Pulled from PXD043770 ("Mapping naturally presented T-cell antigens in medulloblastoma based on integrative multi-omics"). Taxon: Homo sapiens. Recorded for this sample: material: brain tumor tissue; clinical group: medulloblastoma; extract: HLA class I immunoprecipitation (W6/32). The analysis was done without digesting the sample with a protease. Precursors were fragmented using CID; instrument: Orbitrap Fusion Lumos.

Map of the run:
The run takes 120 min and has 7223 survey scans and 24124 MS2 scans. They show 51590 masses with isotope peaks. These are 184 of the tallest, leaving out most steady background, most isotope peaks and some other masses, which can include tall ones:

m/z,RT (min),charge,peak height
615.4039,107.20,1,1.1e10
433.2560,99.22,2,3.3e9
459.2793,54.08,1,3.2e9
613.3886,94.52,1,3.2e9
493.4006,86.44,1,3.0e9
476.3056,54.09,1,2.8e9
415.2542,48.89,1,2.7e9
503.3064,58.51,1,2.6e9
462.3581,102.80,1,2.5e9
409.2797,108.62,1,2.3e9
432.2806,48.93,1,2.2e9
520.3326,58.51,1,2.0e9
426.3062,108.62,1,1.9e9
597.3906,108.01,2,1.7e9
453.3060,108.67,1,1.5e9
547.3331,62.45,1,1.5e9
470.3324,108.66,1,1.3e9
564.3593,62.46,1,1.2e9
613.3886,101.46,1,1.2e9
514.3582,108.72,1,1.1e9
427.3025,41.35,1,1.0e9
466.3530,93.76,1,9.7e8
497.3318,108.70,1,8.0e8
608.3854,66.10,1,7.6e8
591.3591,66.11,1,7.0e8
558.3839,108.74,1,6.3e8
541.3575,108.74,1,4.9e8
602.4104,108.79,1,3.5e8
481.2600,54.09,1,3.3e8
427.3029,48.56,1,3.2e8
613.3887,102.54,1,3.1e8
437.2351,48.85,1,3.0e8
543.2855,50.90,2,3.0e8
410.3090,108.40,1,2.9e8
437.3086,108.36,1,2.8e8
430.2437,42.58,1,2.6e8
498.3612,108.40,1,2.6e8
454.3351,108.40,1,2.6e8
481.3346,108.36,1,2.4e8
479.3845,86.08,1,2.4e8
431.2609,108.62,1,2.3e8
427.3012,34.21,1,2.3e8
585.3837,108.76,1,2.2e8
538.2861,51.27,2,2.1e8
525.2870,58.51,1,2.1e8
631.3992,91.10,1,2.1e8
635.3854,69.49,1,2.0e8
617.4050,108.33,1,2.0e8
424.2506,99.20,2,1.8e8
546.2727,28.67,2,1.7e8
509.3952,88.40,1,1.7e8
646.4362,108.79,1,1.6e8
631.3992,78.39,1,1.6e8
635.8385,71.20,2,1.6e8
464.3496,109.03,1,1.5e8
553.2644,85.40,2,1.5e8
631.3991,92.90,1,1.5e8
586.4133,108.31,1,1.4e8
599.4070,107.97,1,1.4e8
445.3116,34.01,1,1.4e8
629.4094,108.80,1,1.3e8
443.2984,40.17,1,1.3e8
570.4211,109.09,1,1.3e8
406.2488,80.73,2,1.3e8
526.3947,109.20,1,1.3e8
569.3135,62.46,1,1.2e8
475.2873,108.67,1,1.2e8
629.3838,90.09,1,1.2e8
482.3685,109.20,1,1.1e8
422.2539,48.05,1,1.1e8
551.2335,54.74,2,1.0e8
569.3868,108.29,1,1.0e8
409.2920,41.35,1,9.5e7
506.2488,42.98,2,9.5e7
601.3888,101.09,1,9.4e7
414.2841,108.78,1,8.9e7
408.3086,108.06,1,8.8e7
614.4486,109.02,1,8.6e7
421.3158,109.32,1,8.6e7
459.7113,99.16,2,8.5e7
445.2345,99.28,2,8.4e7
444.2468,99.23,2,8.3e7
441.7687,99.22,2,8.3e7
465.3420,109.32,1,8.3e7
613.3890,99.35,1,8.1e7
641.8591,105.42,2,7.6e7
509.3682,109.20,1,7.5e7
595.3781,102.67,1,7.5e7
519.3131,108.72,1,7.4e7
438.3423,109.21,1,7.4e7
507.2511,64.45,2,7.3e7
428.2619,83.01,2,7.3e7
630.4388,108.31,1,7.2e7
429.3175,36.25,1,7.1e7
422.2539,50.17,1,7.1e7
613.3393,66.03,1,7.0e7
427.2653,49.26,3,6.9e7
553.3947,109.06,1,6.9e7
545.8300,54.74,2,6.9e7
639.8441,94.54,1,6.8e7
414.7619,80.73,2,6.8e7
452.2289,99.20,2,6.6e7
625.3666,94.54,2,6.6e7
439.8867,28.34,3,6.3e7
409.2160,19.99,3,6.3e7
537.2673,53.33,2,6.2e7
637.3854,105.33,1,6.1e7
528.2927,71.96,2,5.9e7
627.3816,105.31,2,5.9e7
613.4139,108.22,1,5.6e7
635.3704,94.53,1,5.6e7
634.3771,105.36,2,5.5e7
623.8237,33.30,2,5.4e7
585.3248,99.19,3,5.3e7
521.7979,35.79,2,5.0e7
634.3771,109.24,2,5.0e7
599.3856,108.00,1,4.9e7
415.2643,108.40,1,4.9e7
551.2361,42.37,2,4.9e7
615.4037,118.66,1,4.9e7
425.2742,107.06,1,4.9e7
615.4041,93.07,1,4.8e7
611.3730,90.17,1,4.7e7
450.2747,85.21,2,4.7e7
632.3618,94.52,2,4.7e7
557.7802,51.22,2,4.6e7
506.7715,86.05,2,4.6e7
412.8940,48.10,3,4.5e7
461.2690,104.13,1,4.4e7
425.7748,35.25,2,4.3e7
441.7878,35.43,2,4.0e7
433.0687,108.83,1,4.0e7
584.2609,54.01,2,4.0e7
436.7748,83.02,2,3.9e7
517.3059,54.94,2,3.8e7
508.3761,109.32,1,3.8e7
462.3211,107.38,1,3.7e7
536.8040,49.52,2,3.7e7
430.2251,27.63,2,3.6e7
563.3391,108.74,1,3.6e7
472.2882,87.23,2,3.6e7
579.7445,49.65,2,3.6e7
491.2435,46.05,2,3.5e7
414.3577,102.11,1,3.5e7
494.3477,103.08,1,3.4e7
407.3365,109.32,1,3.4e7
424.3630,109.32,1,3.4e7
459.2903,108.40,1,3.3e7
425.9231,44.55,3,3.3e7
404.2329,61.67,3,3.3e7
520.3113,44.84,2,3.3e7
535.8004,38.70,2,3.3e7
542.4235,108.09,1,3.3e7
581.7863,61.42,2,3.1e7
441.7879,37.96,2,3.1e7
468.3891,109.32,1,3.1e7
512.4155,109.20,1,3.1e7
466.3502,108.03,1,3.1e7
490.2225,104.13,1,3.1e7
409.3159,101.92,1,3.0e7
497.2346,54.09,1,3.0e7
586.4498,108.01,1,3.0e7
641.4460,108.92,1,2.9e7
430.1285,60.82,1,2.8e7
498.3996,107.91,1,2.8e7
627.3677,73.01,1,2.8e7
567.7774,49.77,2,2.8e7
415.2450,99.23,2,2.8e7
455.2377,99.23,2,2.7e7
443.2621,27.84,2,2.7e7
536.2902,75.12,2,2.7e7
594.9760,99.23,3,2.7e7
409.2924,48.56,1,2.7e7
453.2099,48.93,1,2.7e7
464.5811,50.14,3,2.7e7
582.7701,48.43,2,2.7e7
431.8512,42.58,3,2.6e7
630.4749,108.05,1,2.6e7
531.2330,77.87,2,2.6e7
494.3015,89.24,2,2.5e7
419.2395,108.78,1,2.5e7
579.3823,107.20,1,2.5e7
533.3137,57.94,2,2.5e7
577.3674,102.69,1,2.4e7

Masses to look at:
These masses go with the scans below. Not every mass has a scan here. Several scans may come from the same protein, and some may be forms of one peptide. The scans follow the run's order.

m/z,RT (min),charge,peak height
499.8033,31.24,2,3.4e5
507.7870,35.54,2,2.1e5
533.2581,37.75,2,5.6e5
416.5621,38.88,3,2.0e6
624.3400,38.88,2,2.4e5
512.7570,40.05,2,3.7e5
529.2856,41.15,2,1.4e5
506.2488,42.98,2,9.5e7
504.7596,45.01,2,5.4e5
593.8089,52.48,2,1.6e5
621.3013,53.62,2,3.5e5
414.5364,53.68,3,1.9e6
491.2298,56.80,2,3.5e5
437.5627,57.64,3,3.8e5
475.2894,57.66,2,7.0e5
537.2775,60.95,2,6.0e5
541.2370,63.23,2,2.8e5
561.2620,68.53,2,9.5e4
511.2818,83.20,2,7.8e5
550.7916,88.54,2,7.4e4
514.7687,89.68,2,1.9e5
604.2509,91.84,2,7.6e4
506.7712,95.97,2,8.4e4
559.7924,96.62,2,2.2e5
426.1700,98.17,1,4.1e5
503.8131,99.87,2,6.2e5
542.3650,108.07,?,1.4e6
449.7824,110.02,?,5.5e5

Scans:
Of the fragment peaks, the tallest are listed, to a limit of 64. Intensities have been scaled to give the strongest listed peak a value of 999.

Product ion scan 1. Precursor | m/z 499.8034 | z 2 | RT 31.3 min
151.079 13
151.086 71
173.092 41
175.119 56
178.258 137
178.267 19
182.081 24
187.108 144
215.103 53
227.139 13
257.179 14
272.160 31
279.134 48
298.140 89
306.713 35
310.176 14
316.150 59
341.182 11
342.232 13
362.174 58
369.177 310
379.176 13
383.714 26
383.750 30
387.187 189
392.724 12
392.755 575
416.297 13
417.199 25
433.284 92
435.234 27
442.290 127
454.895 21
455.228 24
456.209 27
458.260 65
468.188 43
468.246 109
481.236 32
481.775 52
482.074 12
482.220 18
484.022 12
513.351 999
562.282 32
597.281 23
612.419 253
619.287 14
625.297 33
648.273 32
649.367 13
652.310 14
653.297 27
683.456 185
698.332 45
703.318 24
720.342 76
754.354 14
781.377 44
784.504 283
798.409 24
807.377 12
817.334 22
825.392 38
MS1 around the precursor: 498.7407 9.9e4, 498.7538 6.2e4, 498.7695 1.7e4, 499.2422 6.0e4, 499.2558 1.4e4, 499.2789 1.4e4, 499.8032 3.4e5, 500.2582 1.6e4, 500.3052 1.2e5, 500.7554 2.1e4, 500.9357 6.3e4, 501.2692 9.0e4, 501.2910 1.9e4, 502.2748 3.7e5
Match: no peptide assigned

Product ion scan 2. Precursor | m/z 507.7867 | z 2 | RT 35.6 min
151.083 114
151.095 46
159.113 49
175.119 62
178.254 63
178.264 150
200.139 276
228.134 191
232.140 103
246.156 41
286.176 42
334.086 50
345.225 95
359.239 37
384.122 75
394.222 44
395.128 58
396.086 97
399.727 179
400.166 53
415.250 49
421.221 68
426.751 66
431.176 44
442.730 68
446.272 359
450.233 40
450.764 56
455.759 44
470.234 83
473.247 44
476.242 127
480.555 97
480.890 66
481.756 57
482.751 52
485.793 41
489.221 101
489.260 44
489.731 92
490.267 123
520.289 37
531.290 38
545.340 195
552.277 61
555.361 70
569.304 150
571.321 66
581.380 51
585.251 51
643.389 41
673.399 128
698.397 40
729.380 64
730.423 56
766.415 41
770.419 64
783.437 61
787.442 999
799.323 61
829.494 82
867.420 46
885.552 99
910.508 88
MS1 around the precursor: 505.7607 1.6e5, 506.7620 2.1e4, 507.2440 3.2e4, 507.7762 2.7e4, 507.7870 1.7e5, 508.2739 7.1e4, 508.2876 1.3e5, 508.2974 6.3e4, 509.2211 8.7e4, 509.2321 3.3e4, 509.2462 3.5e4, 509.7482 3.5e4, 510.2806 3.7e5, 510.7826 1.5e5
Match: NINQVTLGR
Estimated confidence: very strong
Runners-up: none in contention
Protein: Nuclear factor 1 X-type (NFIX, Q14938)
Fragment annotation: 787.442: y7 | 446.272: y4 | 200.139: a2 | 545.340: y5 | 228.134: b2 | 569.304: b5 | 673.399: y6 | 232.140: y2 | 345.225: y3 | 470.234: b4 | 770.419: y7-NH3 | 175.119: y1 | 552.277: b5-NH3 | 783.437: b7 | 450.764: y8^2 | 394.222: y7^2 | 766.415: b7-NH3

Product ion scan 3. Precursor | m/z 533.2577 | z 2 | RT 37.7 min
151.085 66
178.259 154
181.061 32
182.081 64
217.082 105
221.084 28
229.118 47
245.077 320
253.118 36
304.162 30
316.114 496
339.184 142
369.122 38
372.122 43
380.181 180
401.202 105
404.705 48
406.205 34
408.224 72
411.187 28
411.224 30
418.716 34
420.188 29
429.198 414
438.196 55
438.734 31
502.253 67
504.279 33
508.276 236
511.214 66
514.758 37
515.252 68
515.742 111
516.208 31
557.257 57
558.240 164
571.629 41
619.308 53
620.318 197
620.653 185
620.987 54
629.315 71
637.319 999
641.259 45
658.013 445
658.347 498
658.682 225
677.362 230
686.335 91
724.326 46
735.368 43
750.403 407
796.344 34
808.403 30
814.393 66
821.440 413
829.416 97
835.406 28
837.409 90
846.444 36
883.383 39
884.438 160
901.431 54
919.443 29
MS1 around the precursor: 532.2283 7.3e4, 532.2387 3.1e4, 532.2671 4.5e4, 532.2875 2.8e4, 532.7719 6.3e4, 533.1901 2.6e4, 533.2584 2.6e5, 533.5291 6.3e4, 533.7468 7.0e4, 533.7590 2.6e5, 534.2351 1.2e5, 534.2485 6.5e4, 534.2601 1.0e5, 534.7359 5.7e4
Match: DEAIEKPTY
Estimated confidence: very strong
Runners-up: none in contention
Protein: Actin-related protein 3 (ACTR3, P61158)
Fragment annotation: 637.319: y5 | 316.114: b3 | 429.198: b4 | 821.440: y7 | 750.403: y6 | 245.077: b2 | 508.276: y4 | 380.181: y3 | 558.240: b5 | 884.438: b8 | 217.082: a2 | 401.202: a4 | 686.335: b6 | 182.081: y1 | 619.308: y5-H2O | 411.224: y7^2 | 411.187: b4-H2O

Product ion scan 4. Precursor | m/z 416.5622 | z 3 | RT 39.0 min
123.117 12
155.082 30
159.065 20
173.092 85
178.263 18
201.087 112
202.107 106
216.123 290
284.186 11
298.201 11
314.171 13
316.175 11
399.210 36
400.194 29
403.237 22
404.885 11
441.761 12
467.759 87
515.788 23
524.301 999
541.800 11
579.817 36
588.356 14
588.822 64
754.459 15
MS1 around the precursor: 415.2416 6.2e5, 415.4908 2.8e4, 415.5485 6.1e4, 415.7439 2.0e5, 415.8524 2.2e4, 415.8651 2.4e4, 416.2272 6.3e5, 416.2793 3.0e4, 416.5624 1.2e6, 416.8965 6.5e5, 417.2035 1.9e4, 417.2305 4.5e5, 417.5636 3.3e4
Match: AELERLNKQF
Estimated confidence: very strong
Runners-up: none in contention
Protein: Myosin-9 (MYH9, P35579)
Fragment annotation: 524.301: y8^2 | 201.087: b2 | 467.759: y7^2 | 173.092: a2 | 588.822: y9^2 | 579.817: y9-H2O^2 | 515.788: y8-NH3^2 | 403.237: y6^2 | 314.171: b3 | 541.800: b9^2

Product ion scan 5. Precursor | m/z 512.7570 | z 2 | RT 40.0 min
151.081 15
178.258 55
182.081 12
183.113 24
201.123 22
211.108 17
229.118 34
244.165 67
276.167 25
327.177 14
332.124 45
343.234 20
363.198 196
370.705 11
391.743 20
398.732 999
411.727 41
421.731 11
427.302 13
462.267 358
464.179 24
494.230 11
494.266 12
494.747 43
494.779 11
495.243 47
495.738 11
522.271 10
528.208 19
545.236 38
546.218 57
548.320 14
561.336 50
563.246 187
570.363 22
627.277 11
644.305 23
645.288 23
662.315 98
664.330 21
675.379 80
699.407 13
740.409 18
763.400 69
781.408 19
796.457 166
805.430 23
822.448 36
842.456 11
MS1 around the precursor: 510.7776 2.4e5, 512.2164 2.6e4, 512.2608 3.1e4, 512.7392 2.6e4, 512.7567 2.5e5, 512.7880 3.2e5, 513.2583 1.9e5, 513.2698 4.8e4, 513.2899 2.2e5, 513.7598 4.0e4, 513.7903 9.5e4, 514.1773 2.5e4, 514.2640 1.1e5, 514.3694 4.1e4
Match: DSFNVVSTR
Estimated confidence: very strong
Runners-up: none in contention
Protein: Calpain-15 (CAPN15, O75808)
Fragment annotation: 462.267: y4 | 363.198: y3 | 563.246: b5 | 662.315: b6 | 675.379: y6 | 546.218: b5-NH3 | 561.336: y5 | 332.124: b3-H2O | 411.727: y7^2 | 545.236: b5-H2O | 822.448: y7 | 276.167: y2 | 464.179: b4 | 644.305: b6-H2O | 645.288: b6-NH3

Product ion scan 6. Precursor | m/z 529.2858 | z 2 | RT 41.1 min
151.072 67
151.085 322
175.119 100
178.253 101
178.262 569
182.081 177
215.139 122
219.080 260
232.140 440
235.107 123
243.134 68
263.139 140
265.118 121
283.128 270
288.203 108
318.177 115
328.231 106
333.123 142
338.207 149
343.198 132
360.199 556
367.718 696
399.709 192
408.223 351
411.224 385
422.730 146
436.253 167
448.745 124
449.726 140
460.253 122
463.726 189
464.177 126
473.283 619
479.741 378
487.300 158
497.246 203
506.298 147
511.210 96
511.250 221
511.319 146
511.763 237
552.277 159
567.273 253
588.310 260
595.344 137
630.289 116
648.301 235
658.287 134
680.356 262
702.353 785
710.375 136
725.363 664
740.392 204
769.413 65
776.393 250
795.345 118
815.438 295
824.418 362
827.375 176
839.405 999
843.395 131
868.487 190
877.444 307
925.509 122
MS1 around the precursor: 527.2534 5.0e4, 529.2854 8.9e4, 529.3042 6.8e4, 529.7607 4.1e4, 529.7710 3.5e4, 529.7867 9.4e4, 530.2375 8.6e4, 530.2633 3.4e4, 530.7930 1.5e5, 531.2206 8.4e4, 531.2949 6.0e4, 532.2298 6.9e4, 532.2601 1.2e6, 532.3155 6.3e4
Match: EIINDLQGR
Estimated confidence: very strong
Runners-up: none in contention
Protein: Rho-associated protein kinase 2 (ROCK2, O75116)
Fragment annotation: 702.353: y6 | 473.283: y4 | 360.199: y3 | 232.140: y2 | 408.223: y7^2 | 815.438: y7 | 680.356: b6-H2O | 588.310: y5 | 567.273: b5-H2O | 399.709: y7-NH3^2 | 338.207: b3-H2O | 215.139: a2 | 175.119: y1 | 243.134: b2

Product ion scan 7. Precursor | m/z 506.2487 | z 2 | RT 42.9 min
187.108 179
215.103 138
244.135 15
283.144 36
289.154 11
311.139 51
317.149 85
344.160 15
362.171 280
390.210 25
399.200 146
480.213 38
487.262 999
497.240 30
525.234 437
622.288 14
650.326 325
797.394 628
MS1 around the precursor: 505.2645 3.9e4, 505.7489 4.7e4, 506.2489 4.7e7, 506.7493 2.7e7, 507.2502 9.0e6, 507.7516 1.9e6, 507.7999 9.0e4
Match: DVFYPGTGR
Estimated confidence: very strong
Runners-up: none in contention
Protein: Nuclear factor 1 X-type (NFIX, Q14938)
Fragment annotation: 487.262: y5 | 797.394: y7 | 525.234: b4 | 650.326: y6 | 362.171: b3 | 187.108: a2 | 399.200: y7^2 | 215.103: b2 | 317.149: y6-NH3^2 | 311.139: int. FY | 283.144: int. FY-CO | 497.240: precursor-H2O^2 | 390.210: y4 | 244.135: y5^2 | 344.160: b3-H2O | 622.288: b5

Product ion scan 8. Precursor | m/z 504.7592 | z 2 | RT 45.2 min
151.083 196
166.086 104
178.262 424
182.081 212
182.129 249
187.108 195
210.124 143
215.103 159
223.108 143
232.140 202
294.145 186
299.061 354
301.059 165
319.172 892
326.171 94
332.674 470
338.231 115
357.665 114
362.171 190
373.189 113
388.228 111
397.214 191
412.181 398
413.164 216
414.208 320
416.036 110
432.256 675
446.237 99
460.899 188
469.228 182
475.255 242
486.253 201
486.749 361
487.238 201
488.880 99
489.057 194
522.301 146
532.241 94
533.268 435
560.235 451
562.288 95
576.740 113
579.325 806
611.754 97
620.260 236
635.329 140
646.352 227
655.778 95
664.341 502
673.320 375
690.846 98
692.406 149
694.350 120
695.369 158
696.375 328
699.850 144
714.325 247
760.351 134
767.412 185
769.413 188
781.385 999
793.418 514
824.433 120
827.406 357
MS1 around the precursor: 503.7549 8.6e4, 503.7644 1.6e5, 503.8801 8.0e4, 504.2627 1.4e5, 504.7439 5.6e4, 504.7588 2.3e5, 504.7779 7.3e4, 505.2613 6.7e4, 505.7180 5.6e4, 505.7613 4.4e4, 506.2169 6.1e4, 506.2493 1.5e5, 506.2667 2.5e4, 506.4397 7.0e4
Match: QVSDFLSGR
Estimated confidence: very strong
Runners-up: none in contention
Protein: Midnolin (MIDN, Q504T8)
Fragment annotation: 781.385: y7 | 319.172: y3 | 579.325: y5 | 432.256: y4 | 560.235: b5-NH3 | 412.181: b4-H2O | 673.320: b6-NH3 | 413.164: b4-NH3 | 232.140: y2 | 210.124: b2-H2O | 760.351: b7-NH3 | 694.350: y6

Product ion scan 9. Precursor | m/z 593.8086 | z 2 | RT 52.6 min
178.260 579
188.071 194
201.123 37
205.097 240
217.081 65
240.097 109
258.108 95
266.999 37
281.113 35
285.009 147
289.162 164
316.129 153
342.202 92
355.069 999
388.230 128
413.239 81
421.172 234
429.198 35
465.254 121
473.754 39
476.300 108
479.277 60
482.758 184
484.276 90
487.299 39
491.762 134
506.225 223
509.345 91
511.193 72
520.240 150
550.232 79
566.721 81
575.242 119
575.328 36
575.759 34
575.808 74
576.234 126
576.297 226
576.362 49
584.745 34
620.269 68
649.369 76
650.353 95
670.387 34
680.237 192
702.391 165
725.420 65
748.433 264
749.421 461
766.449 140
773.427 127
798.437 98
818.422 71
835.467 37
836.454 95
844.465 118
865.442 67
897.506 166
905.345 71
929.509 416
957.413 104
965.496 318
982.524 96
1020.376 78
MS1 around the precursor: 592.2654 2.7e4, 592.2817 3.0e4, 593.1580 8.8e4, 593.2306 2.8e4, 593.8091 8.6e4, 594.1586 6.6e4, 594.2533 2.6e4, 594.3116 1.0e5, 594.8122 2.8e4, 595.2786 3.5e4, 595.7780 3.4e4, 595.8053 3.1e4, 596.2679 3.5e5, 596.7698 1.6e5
Match: QEPKALVSEW
Estimated confidence: strong
Runners-up: none in contention
Protein: DNA damage-binding protein 1 (DDB1, Q16531)
Fragment annotation: 749.421: b7-NH3 | 929.509: y8 | 965.496: b9-NH3 | 748.433: b7-H2O | 205.097: y1 | 421.172: y3 | 482.758: b9-H2O^2 | 316.129: y2-H2O | 520.240: y4 | 766.449: b7 | 491.762: b9^2 | 465.254: y8^2 | 240.097: b2-H2O | 982.524: b9 | 650.353: b6-NH3 | 836.454: b8-NH3 | 258.108: b2 | 509.345: int. PKALV | 649.369: b6-H2O | 835.467: b8-H2O
Probable co-eluting peptide: DLLAASQVVNR [z=2] - 289.162: y2 | 342.202: b3 | 388.230: y3 | 413.239: b4 | 484.276: b5 | 487.299: y4 | 702.391: y6 | 773.427: y7 | 798.437: b8 | 844.465: y8 | 897.506: b9

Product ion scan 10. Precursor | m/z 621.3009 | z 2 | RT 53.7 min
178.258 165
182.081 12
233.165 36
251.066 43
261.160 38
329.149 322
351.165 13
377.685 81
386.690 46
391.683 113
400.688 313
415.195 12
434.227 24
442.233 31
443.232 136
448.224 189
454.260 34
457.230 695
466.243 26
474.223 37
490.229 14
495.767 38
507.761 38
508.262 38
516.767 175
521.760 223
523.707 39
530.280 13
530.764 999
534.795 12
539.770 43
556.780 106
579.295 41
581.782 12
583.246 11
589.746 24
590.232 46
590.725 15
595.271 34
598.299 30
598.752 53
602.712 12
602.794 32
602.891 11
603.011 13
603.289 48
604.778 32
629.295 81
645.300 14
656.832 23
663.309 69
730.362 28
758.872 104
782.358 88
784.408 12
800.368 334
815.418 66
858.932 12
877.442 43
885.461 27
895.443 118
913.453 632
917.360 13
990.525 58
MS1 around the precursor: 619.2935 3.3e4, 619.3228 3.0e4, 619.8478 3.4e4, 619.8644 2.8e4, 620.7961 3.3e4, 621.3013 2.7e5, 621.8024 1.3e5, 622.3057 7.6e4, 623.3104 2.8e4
Match: EERTFHIFY
Estimated confidence: very strong
Runners-up: none in contention
Protein: Myosin-9 (MYH9, P35579)
Fragment annotation: 530.764: b8^2 | 457.230: b7^2 | 913.453: b7 | 800.368: b6 | 329.149: y2 | 400.688: b6^2 | 521.760: b8-H2O^2 | 448.224: b7-H2O^2 | 895.443: b7-H2O | 391.683: b6-H2O^2 | 556.780: y8^2 | 782.358: b6-H2O | 663.309: b5 | 579.295: y4 | 261.160: int. IF | 233.165: int. IF-CO | 442.233: y3 | 885.461: a7 | 645.300: b5-H2O | 415.195: b3 | 182.081: y1

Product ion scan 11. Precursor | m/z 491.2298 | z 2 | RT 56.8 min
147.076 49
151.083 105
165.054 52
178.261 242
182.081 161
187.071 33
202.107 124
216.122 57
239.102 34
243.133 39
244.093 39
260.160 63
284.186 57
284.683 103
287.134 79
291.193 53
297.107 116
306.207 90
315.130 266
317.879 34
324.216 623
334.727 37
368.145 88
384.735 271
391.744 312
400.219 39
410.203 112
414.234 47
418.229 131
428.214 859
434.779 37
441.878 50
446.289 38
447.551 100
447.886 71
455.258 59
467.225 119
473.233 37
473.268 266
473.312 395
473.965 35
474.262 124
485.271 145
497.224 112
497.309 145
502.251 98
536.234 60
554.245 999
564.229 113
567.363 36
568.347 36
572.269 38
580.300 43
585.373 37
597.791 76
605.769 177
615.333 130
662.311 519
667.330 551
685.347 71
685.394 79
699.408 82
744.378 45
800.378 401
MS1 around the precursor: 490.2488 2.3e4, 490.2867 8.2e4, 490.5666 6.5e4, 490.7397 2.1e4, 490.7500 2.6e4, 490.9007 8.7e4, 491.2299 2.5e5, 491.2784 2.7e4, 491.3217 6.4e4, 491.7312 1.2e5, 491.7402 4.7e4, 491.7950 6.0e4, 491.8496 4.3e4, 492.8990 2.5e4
Match: GEGAIGSLDY
Estimated confidence: very strong
Runners-up: none in contention
Protein: Ubiquitin-conjugating enzyme E2 J1 (UBE2J1, Q9Y385)
Fragment annotation: 554.245: y5 | 428.214: b5 | 667.330: y6 | 800.378: b9 | 315.130: b4 | 182.081: y1 | 467.225: b6-H2O | 297.107: y2 | 410.203: b5-H2O | 497.224: y4 | 287.134: a4 | 685.347: b8 | 536.234: y5-H2O | 244.093: b3 | 400.219: a5 | 572.269: b7 | 187.071: b2

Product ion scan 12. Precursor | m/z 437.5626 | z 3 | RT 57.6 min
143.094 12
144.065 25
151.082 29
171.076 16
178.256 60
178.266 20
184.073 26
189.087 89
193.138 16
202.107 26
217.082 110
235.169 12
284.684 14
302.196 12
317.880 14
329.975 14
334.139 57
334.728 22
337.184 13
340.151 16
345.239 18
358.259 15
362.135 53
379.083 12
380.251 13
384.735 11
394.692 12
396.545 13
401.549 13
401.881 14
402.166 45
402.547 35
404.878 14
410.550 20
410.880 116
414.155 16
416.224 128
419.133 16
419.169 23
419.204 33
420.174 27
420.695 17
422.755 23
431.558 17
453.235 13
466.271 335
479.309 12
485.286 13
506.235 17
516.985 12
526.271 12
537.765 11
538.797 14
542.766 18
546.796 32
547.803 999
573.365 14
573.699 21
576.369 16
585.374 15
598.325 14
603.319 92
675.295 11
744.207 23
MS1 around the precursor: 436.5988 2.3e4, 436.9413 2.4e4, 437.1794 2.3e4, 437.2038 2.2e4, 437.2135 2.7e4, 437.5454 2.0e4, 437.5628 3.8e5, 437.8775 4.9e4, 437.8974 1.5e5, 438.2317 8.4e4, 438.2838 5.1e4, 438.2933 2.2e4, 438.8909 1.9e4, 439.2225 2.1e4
Match: DTYSWLLKER
Estimated confidence: strong
Runners-up: none in contention
Protein: Interferon-induced GTP-binding protein Mx1 (MX1, P20591)
Fragment annotation: 547.803: y8^2 | 466.271: y7^2 | 217.082: b2 | 189.087: a2 | 362.135: b3-H2O | 422.755: y6^2 | 431.558: precursor-H2O^3 | 538.797: y8-H2O^2 | 598.325: y9^2

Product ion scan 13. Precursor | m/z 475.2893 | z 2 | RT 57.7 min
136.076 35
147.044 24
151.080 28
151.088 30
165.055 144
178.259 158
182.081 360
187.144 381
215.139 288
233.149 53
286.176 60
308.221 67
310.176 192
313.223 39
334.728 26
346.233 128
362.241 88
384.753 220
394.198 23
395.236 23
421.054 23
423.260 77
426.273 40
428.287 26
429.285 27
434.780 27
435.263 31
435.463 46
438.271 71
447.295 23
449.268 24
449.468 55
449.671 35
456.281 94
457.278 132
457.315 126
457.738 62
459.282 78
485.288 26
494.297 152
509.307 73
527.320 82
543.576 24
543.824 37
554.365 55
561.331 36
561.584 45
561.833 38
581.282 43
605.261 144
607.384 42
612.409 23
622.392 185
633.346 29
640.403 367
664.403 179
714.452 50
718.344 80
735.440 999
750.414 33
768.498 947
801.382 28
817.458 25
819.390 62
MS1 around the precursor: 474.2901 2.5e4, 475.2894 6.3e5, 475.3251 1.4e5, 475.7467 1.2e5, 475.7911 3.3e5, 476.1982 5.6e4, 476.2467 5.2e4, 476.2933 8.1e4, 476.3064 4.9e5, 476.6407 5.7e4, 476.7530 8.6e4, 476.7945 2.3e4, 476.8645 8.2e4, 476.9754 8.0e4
Match: TLAGLALKY
Estimated confidence: very strong
Runners-up: none in contention
Protein: LysM and putative peptidoglycan-binding domain-containing protein 1 (LYSMD1, Q96S90)
Fragment annotation: 735.440: y7 | 768.498: b8 | 187.144: a2 | 640.403: b7 | 182.081: y1 | 215.139: b2 | 384.753: b8^2 | 310.176: y2 | 622.392: b7-H2O | 664.403: y6 | 494.297: y4 | 456.281: b5 | 527.320: b6 | 423.260: y3 | 509.307: b6-H2O | 438.271: b5-H2O | 286.176: b3 | 607.384: y5 | 313.223: int. ALK | 136.076: immonium Y | 428.287: a5 | 612.409: a7

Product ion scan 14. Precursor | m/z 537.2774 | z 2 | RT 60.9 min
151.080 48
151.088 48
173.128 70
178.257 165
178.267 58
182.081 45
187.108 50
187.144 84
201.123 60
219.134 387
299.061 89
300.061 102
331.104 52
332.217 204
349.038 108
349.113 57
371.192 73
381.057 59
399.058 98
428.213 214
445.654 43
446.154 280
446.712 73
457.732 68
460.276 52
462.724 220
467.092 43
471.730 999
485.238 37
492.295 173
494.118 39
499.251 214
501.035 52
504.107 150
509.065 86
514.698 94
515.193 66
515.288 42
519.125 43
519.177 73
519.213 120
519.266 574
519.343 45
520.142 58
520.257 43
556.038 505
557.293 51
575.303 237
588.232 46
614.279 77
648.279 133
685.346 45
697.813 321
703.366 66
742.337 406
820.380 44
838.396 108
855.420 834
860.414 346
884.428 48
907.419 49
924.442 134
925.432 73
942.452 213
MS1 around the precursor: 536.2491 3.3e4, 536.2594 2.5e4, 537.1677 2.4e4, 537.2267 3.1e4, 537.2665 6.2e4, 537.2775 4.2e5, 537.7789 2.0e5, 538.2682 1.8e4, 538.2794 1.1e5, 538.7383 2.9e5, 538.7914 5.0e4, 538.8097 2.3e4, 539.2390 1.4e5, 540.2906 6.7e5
Match: QEIQDQLSL
Estimated confidence: very strong
Runners-up: none in contention
Protein: Interferon-induced GTP-binding protein Mx1 (MX1, P20591)
Fragment annotation: 855.420: b7 | 742.337: b6 | 219.134: y2 | 575.303: y5 | 499.251: b4 | 942.452: b8 | 332.217: y3 | 924.442: b8-H2O | 838.396: b7-NH3 | 614.279: b5 | 925.432: b8-NH3 | 371.192: b3 | 703.366: y6 | 201.123: y2-H2O | 460.276: y4 | 557.293: y5-H2O | 685.346: y6-H2O | 485.238: int. IQDQ

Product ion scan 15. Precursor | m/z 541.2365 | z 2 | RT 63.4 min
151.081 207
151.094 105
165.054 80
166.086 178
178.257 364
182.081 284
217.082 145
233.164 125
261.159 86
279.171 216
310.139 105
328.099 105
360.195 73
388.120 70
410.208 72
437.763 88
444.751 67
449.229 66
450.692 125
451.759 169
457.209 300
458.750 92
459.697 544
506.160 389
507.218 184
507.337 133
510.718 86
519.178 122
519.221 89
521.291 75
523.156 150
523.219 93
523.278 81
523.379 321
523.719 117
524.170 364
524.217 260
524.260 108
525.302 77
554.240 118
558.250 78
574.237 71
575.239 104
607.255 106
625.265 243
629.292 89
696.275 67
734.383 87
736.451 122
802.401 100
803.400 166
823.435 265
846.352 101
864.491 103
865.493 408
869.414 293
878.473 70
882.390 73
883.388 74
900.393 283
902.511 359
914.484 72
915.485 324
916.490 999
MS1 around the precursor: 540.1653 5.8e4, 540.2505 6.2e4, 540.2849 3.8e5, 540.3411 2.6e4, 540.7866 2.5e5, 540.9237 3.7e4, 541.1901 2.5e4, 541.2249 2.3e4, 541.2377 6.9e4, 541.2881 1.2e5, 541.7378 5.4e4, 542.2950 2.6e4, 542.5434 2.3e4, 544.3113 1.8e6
Match: GFM(+15.99)TTAFQY
Estimated confidence: strong
Runners-up: none in contention
Protein: Cathepsin S (CTSS, P25774)
Fragment annotation: 457.209: y3 | 182.081: y1 | 900.393: b8 | 625.265: b6 | 607.255: b6-H2O | 310.139: y2 | 629.292: y5

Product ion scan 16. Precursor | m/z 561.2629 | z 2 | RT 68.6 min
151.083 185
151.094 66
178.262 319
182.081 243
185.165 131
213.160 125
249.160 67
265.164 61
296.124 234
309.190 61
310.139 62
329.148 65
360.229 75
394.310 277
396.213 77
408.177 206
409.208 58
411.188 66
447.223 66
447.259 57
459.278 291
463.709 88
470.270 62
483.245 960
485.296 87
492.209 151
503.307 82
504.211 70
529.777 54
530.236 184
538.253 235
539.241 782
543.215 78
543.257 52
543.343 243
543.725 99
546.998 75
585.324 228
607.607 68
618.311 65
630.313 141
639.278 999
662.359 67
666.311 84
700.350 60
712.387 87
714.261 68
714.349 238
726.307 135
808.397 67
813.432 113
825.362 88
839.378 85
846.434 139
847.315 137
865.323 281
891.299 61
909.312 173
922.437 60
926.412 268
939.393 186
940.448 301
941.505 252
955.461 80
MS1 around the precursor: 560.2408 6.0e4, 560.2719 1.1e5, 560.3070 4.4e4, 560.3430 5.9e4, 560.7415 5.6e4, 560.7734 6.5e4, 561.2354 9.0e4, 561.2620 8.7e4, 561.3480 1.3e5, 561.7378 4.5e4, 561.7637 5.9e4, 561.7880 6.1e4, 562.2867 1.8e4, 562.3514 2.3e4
Match: AEQYFSTLY
Estimated confidence: very strong
Runners-up: none in contention
Protein: Rho-associated protein kinase 2 (ROCK2, O75116) (or a close relative)
Fragment annotation: 639.278: b5 | 483.245: y4 | 940.448: b8 | 182.081: y1 | 492.209: b4 | 630.313: y5 | 726.307: b6 | 396.213: y3 | 329.148: b3 | 922.437: b8-H2O

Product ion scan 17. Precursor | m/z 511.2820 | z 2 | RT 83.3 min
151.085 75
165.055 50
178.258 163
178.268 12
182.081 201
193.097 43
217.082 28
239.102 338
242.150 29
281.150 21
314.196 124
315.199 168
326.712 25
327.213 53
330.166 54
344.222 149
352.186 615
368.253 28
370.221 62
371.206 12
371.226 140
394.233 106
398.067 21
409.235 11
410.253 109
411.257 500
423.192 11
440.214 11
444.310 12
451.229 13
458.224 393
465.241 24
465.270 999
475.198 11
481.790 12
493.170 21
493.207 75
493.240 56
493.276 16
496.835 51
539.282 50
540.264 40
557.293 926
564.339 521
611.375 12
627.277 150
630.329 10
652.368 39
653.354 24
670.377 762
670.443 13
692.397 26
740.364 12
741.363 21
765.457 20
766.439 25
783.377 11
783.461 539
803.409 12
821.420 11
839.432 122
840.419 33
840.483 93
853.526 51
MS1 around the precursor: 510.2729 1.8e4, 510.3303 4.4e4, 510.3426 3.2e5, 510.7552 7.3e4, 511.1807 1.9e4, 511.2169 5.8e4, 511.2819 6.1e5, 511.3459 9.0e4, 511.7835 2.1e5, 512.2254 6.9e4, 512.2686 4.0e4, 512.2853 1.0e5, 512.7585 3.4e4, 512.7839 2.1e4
Match: SELQVLLGY
Estimated confidence: very strong
Runners-up: none in contention
Protein: E3 SUMO-protein ligase PIAS1 (PIAS1, O75925)
Fragment annotation: 465.270: y4 | 557.293: b5 | 670.377: b6 | 352.186: y3 | 783.461: b7 | 564.339: y5 | 458.224: b4 | 239.102: y2 | 182.081: y1 | 840.483: b8 | 330.166: b3 | 539.282: b5-H2O | 540.264: b5-NH3 | 652.368: b6-H2O | 242.150: int. LQ | 217.082: b2 | 692.397: y6 | 766.439: b7-NH3 | 653.354: b6-NH3 | 765.457: b7-H2O | 440.214: b4-H2O
Probable co-eluting peptide: STFSGFLVY [z=2] - 281.150: y2 | 394.233: y3 | 627.277: b6 | 740.364: b7 | 839.432: b8

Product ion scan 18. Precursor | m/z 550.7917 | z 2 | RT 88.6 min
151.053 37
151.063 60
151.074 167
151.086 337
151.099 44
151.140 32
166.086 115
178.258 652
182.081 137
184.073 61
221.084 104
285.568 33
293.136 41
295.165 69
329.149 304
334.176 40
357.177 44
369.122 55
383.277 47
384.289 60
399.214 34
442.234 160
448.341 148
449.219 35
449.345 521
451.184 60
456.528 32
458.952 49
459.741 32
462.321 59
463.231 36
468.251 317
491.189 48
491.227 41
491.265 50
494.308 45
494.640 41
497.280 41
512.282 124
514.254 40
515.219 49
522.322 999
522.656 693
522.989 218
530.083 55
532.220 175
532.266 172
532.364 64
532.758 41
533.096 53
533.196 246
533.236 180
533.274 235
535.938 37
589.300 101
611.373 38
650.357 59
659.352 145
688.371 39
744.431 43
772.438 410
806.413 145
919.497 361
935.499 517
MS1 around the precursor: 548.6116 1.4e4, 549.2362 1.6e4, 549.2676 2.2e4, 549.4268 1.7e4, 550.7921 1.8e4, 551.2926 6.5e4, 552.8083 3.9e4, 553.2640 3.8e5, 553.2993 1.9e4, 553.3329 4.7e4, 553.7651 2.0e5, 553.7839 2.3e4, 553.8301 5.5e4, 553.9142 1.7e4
Match: QVGQVFLYF
Estimated confidence: very strong
Runners-up: none in contention
Protein: Lipase maturation factor 2 (LMF2, Q9BU23)
Fragment annotation: 935.499: b8 | 772.438: b7 | 329.149: y2 | 442.234: y3 | 659.352: b6 | 512.282: b5 | 166.086: y1 | 589.300: y4 | 688.371: y5

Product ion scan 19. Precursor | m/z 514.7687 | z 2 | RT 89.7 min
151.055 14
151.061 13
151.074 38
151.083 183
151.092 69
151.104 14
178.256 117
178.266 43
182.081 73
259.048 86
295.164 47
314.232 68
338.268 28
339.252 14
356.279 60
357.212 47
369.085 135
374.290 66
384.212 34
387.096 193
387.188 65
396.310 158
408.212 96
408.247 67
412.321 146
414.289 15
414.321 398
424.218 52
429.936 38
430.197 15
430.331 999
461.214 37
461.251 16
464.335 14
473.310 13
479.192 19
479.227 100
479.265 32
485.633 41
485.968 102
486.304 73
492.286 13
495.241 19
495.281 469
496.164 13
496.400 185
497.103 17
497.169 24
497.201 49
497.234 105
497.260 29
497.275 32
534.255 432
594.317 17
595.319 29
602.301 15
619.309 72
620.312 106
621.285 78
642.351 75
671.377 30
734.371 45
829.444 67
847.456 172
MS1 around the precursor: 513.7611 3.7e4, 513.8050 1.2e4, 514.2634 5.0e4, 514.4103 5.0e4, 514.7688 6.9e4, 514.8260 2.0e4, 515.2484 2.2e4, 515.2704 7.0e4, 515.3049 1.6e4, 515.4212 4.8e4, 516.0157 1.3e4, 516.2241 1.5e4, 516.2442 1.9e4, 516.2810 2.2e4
Match: GTLDFSLLY
Estimated confidence: very strong
Runners-up: none in contention
Protein: Double C2-like domain-containing protein beta (DOC2B, Q14184)
Fragment annotation: 495.281: y4 | 534.255: b5 | 847.456: b8 | 621.285: b6 | 642.351: y5 | 182.081: y1 | 829.444: b8-H2O | 408.247: y3 | 387.188: b4 | 295.164: y2 | 734.371: b7

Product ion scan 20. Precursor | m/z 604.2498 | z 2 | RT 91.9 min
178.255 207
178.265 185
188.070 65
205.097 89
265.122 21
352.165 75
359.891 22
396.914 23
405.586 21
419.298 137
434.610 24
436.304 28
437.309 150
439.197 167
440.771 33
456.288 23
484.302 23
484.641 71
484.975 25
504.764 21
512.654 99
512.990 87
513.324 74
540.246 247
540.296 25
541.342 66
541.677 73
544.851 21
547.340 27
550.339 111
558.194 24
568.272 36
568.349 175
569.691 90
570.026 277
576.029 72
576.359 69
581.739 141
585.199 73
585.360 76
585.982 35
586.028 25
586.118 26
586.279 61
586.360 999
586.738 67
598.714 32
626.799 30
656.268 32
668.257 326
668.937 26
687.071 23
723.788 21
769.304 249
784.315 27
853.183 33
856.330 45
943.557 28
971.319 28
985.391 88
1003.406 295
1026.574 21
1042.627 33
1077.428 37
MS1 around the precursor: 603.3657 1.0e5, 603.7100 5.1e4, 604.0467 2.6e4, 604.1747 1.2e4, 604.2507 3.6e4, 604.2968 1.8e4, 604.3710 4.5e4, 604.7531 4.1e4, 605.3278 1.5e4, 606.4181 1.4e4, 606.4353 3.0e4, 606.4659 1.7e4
Match: FEFDETSFW
Estimated confidence: very strong
Runners-up: none in contention
Protein: Kelch domain-containing protein 2 (KLHDC2, Q9Y2U9)
Fragment annotation: 668.257: b5 | 1003.406: b8 | 769.304: b6 | 540.246: y4 | 439.197: y3 | 205.097: y1 | 985.391: b8-H2O | 352.165: y2 | 856.330: b7 | 784.315: y6

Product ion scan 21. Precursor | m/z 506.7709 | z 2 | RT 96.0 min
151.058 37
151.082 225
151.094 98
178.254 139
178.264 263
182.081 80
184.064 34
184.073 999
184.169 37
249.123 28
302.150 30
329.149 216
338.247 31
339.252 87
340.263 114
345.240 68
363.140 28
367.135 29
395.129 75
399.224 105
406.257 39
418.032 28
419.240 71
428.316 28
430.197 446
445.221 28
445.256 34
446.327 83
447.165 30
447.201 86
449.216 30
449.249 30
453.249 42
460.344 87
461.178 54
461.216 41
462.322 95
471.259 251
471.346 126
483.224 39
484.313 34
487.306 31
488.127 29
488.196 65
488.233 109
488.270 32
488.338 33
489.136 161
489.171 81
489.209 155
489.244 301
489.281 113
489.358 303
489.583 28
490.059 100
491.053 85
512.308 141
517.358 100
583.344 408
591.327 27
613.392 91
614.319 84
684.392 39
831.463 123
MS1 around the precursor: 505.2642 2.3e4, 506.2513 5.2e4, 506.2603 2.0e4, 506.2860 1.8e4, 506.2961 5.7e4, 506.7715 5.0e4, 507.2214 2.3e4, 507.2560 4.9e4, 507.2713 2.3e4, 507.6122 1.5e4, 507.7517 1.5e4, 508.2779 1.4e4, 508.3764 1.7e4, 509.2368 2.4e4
Match: GLLDLATFY
Estimated confidence: very strong
Runners-up: none in contention
Protein: RCC1 and BTB domain-containing protein 2 (RCBTB2, O95199)
Fragment annotation: 430.197: y3 | 583.344: b6 | 329.149: y2 | 512.308: b5 | 831.463: b8 | 399.224: b4 | 614.319: y5 | 182.081: y1 | 483.224: y4-H2O | 684.392: b7 | 484.313: a5

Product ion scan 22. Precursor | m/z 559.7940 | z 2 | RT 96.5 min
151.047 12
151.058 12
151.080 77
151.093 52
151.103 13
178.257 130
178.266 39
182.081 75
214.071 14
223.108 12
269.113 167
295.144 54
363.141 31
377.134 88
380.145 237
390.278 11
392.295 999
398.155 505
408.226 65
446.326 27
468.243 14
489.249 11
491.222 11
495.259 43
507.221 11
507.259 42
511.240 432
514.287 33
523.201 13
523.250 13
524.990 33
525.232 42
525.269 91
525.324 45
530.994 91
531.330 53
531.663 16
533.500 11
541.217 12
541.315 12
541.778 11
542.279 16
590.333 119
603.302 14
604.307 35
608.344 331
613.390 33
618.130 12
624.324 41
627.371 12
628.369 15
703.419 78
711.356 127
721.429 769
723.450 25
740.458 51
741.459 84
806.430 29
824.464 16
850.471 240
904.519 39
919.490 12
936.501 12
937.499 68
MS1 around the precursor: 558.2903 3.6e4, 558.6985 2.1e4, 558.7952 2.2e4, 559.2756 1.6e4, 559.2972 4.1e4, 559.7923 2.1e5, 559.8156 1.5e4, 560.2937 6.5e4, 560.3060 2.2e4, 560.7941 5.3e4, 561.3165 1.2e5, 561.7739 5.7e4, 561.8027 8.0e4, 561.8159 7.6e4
Match: FFISLLESY
Estimated confidence: very strong
Runners-up: none in contention
Protein: THO complex subunit 2 (THOC2, Q8NI27)
Fragment annotation: 721.429: b6 | 398.155: y3 | 511.240: y4 | 608.344: b5 | 850.471: b7 | 380.145: y3-H2O | 269.113: y2 | 711.356: y6 | 590.333: b5-H2O | 703.419: b6-H2O | 182.081: y1 | 937.499: b8 | 408.226: b3 | 295.144: b2 | 495.259: b4 | 624.324: y5 | 806.430: y7-H2O | 919.490: b8-H2O

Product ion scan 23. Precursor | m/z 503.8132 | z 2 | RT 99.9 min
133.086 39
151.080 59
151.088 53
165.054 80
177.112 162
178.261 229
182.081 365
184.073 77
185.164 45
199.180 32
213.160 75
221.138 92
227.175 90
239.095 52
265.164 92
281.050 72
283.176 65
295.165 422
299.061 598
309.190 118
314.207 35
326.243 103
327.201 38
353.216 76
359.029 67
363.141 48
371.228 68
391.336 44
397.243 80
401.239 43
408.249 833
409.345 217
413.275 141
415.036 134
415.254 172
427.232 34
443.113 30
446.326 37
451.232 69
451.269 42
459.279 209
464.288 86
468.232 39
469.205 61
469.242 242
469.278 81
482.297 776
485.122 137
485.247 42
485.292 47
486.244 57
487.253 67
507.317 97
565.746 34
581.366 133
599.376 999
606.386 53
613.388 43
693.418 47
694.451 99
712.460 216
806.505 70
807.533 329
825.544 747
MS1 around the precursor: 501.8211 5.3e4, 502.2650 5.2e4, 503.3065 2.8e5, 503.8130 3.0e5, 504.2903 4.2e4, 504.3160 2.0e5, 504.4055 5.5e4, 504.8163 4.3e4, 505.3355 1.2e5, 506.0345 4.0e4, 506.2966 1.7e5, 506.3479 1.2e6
Match: SLLSVVLLY
Estimated confidence: very strong
Runners-up: none in contention
Protein: Lysosomal dipeptide transporter MFSD1 (MFSD1, Q9H3U5)
Fragment annotation: 599.376: b6 | 408.249: y3 | 482.297: b5-H2O | 825.544: b8 | 295.165: y2 | 182.081: y1 | 807.533: b8-H2O | 712.460: b7 | 413.275: int. LLSV | 581.366: b6-H2O | 326.243: int. VLL | 694.451: b7-H2O | 507.317: y4 | 227.175: int. LL | 213.160: int. VL | 806.505: y7 | 606.386: y5 | 693.418: y6 | 185.164: int. VL-CO | 401.239: b4 | 314.207: b3 | 199.180: int. LL-CO

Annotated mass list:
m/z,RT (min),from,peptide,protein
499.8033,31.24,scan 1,unknown,-
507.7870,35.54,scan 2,NINQVTLGR,NFIX
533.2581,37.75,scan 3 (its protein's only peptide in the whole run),DEAIEKPTY,ACTR3 (rests on one peptide)
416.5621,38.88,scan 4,AELERLNKQF,MYH9
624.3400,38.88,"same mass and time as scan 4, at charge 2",AELERLNKQF,MYH9
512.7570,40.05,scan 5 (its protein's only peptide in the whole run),DSFNVVSTR,CAPN15 (rests on one peptide)
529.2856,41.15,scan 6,EIINDLQGR,ROCK2
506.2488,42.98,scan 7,DVFYPGTGR,NFIX
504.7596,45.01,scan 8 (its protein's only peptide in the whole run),QVSDFLSGR,MIDN (rests on one peptide)
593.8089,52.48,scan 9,QEPKALVSEW,DDB1
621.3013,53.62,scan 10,EERTFHIFY,MYH9
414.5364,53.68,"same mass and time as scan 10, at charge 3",EERTFHIFY,MYH9
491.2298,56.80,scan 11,GEGAIGSLDY,UBE2J1
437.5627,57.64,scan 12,DTYSWLLKER,MX1
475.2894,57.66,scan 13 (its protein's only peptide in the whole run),TLAGLALKY,LYSMD1 (rests on one peptide)
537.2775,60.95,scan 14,QEIQDQLSL,MX1
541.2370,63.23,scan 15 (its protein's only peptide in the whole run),GFM(+15.99)TTAFQY,CTSS (rests on one peptide)
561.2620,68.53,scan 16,AEQYFSTLY,ROCK2 (or a close relative)
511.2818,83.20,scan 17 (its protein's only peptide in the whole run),SELQVLLGY,PIAS1 (rests on one peptide)
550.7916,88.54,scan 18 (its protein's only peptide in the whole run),QVGQVFLYF,LMF2 (rests on one peptide)
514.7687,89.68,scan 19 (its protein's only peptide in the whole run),GTLDFSLLY,DOC2B (rests on one peptide)
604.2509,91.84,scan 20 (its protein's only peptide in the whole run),FEFDETSFW,KLHDC2 (rests on one peptide)
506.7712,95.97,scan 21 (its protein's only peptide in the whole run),GLLDLATFY,RCBTB2 (rests on one peptide)
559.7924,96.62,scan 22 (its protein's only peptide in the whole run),FFISLLESY,THOC2 (rests on one peptide)
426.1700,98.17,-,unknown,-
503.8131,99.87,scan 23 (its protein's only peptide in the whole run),SLLSVVLLY,MFSD1 (rests on one peptide)
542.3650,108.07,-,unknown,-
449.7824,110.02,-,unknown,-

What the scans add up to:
- Scans 2 and 7: 2 peptides of Nuclear factor 1 X-type (NFIX, Q14938). These scans cover residues 255-263 and 292-300 of its 502 residues.
- Scans 4 and 10: 2 peptides of Myosin-9 (MYH9, P35579). These scans cover residues 270-278 and 1493-1502 of its 1960 residues.
- Scans 6 and 16: 2 peptides of Rho-associated protein kinase 2 (ROCK2, O75116). These scans cover residues 639-647 and 868-876 of its 1388 residues. 1 of the peptides could also come from a close relative.
- Scans 12 and 14: 2 peptides of Interferon-induced GTP-binding protein Mx1 (MX1, P20591). These scans cover residues 284-292 and 624-633 of its 662 residues.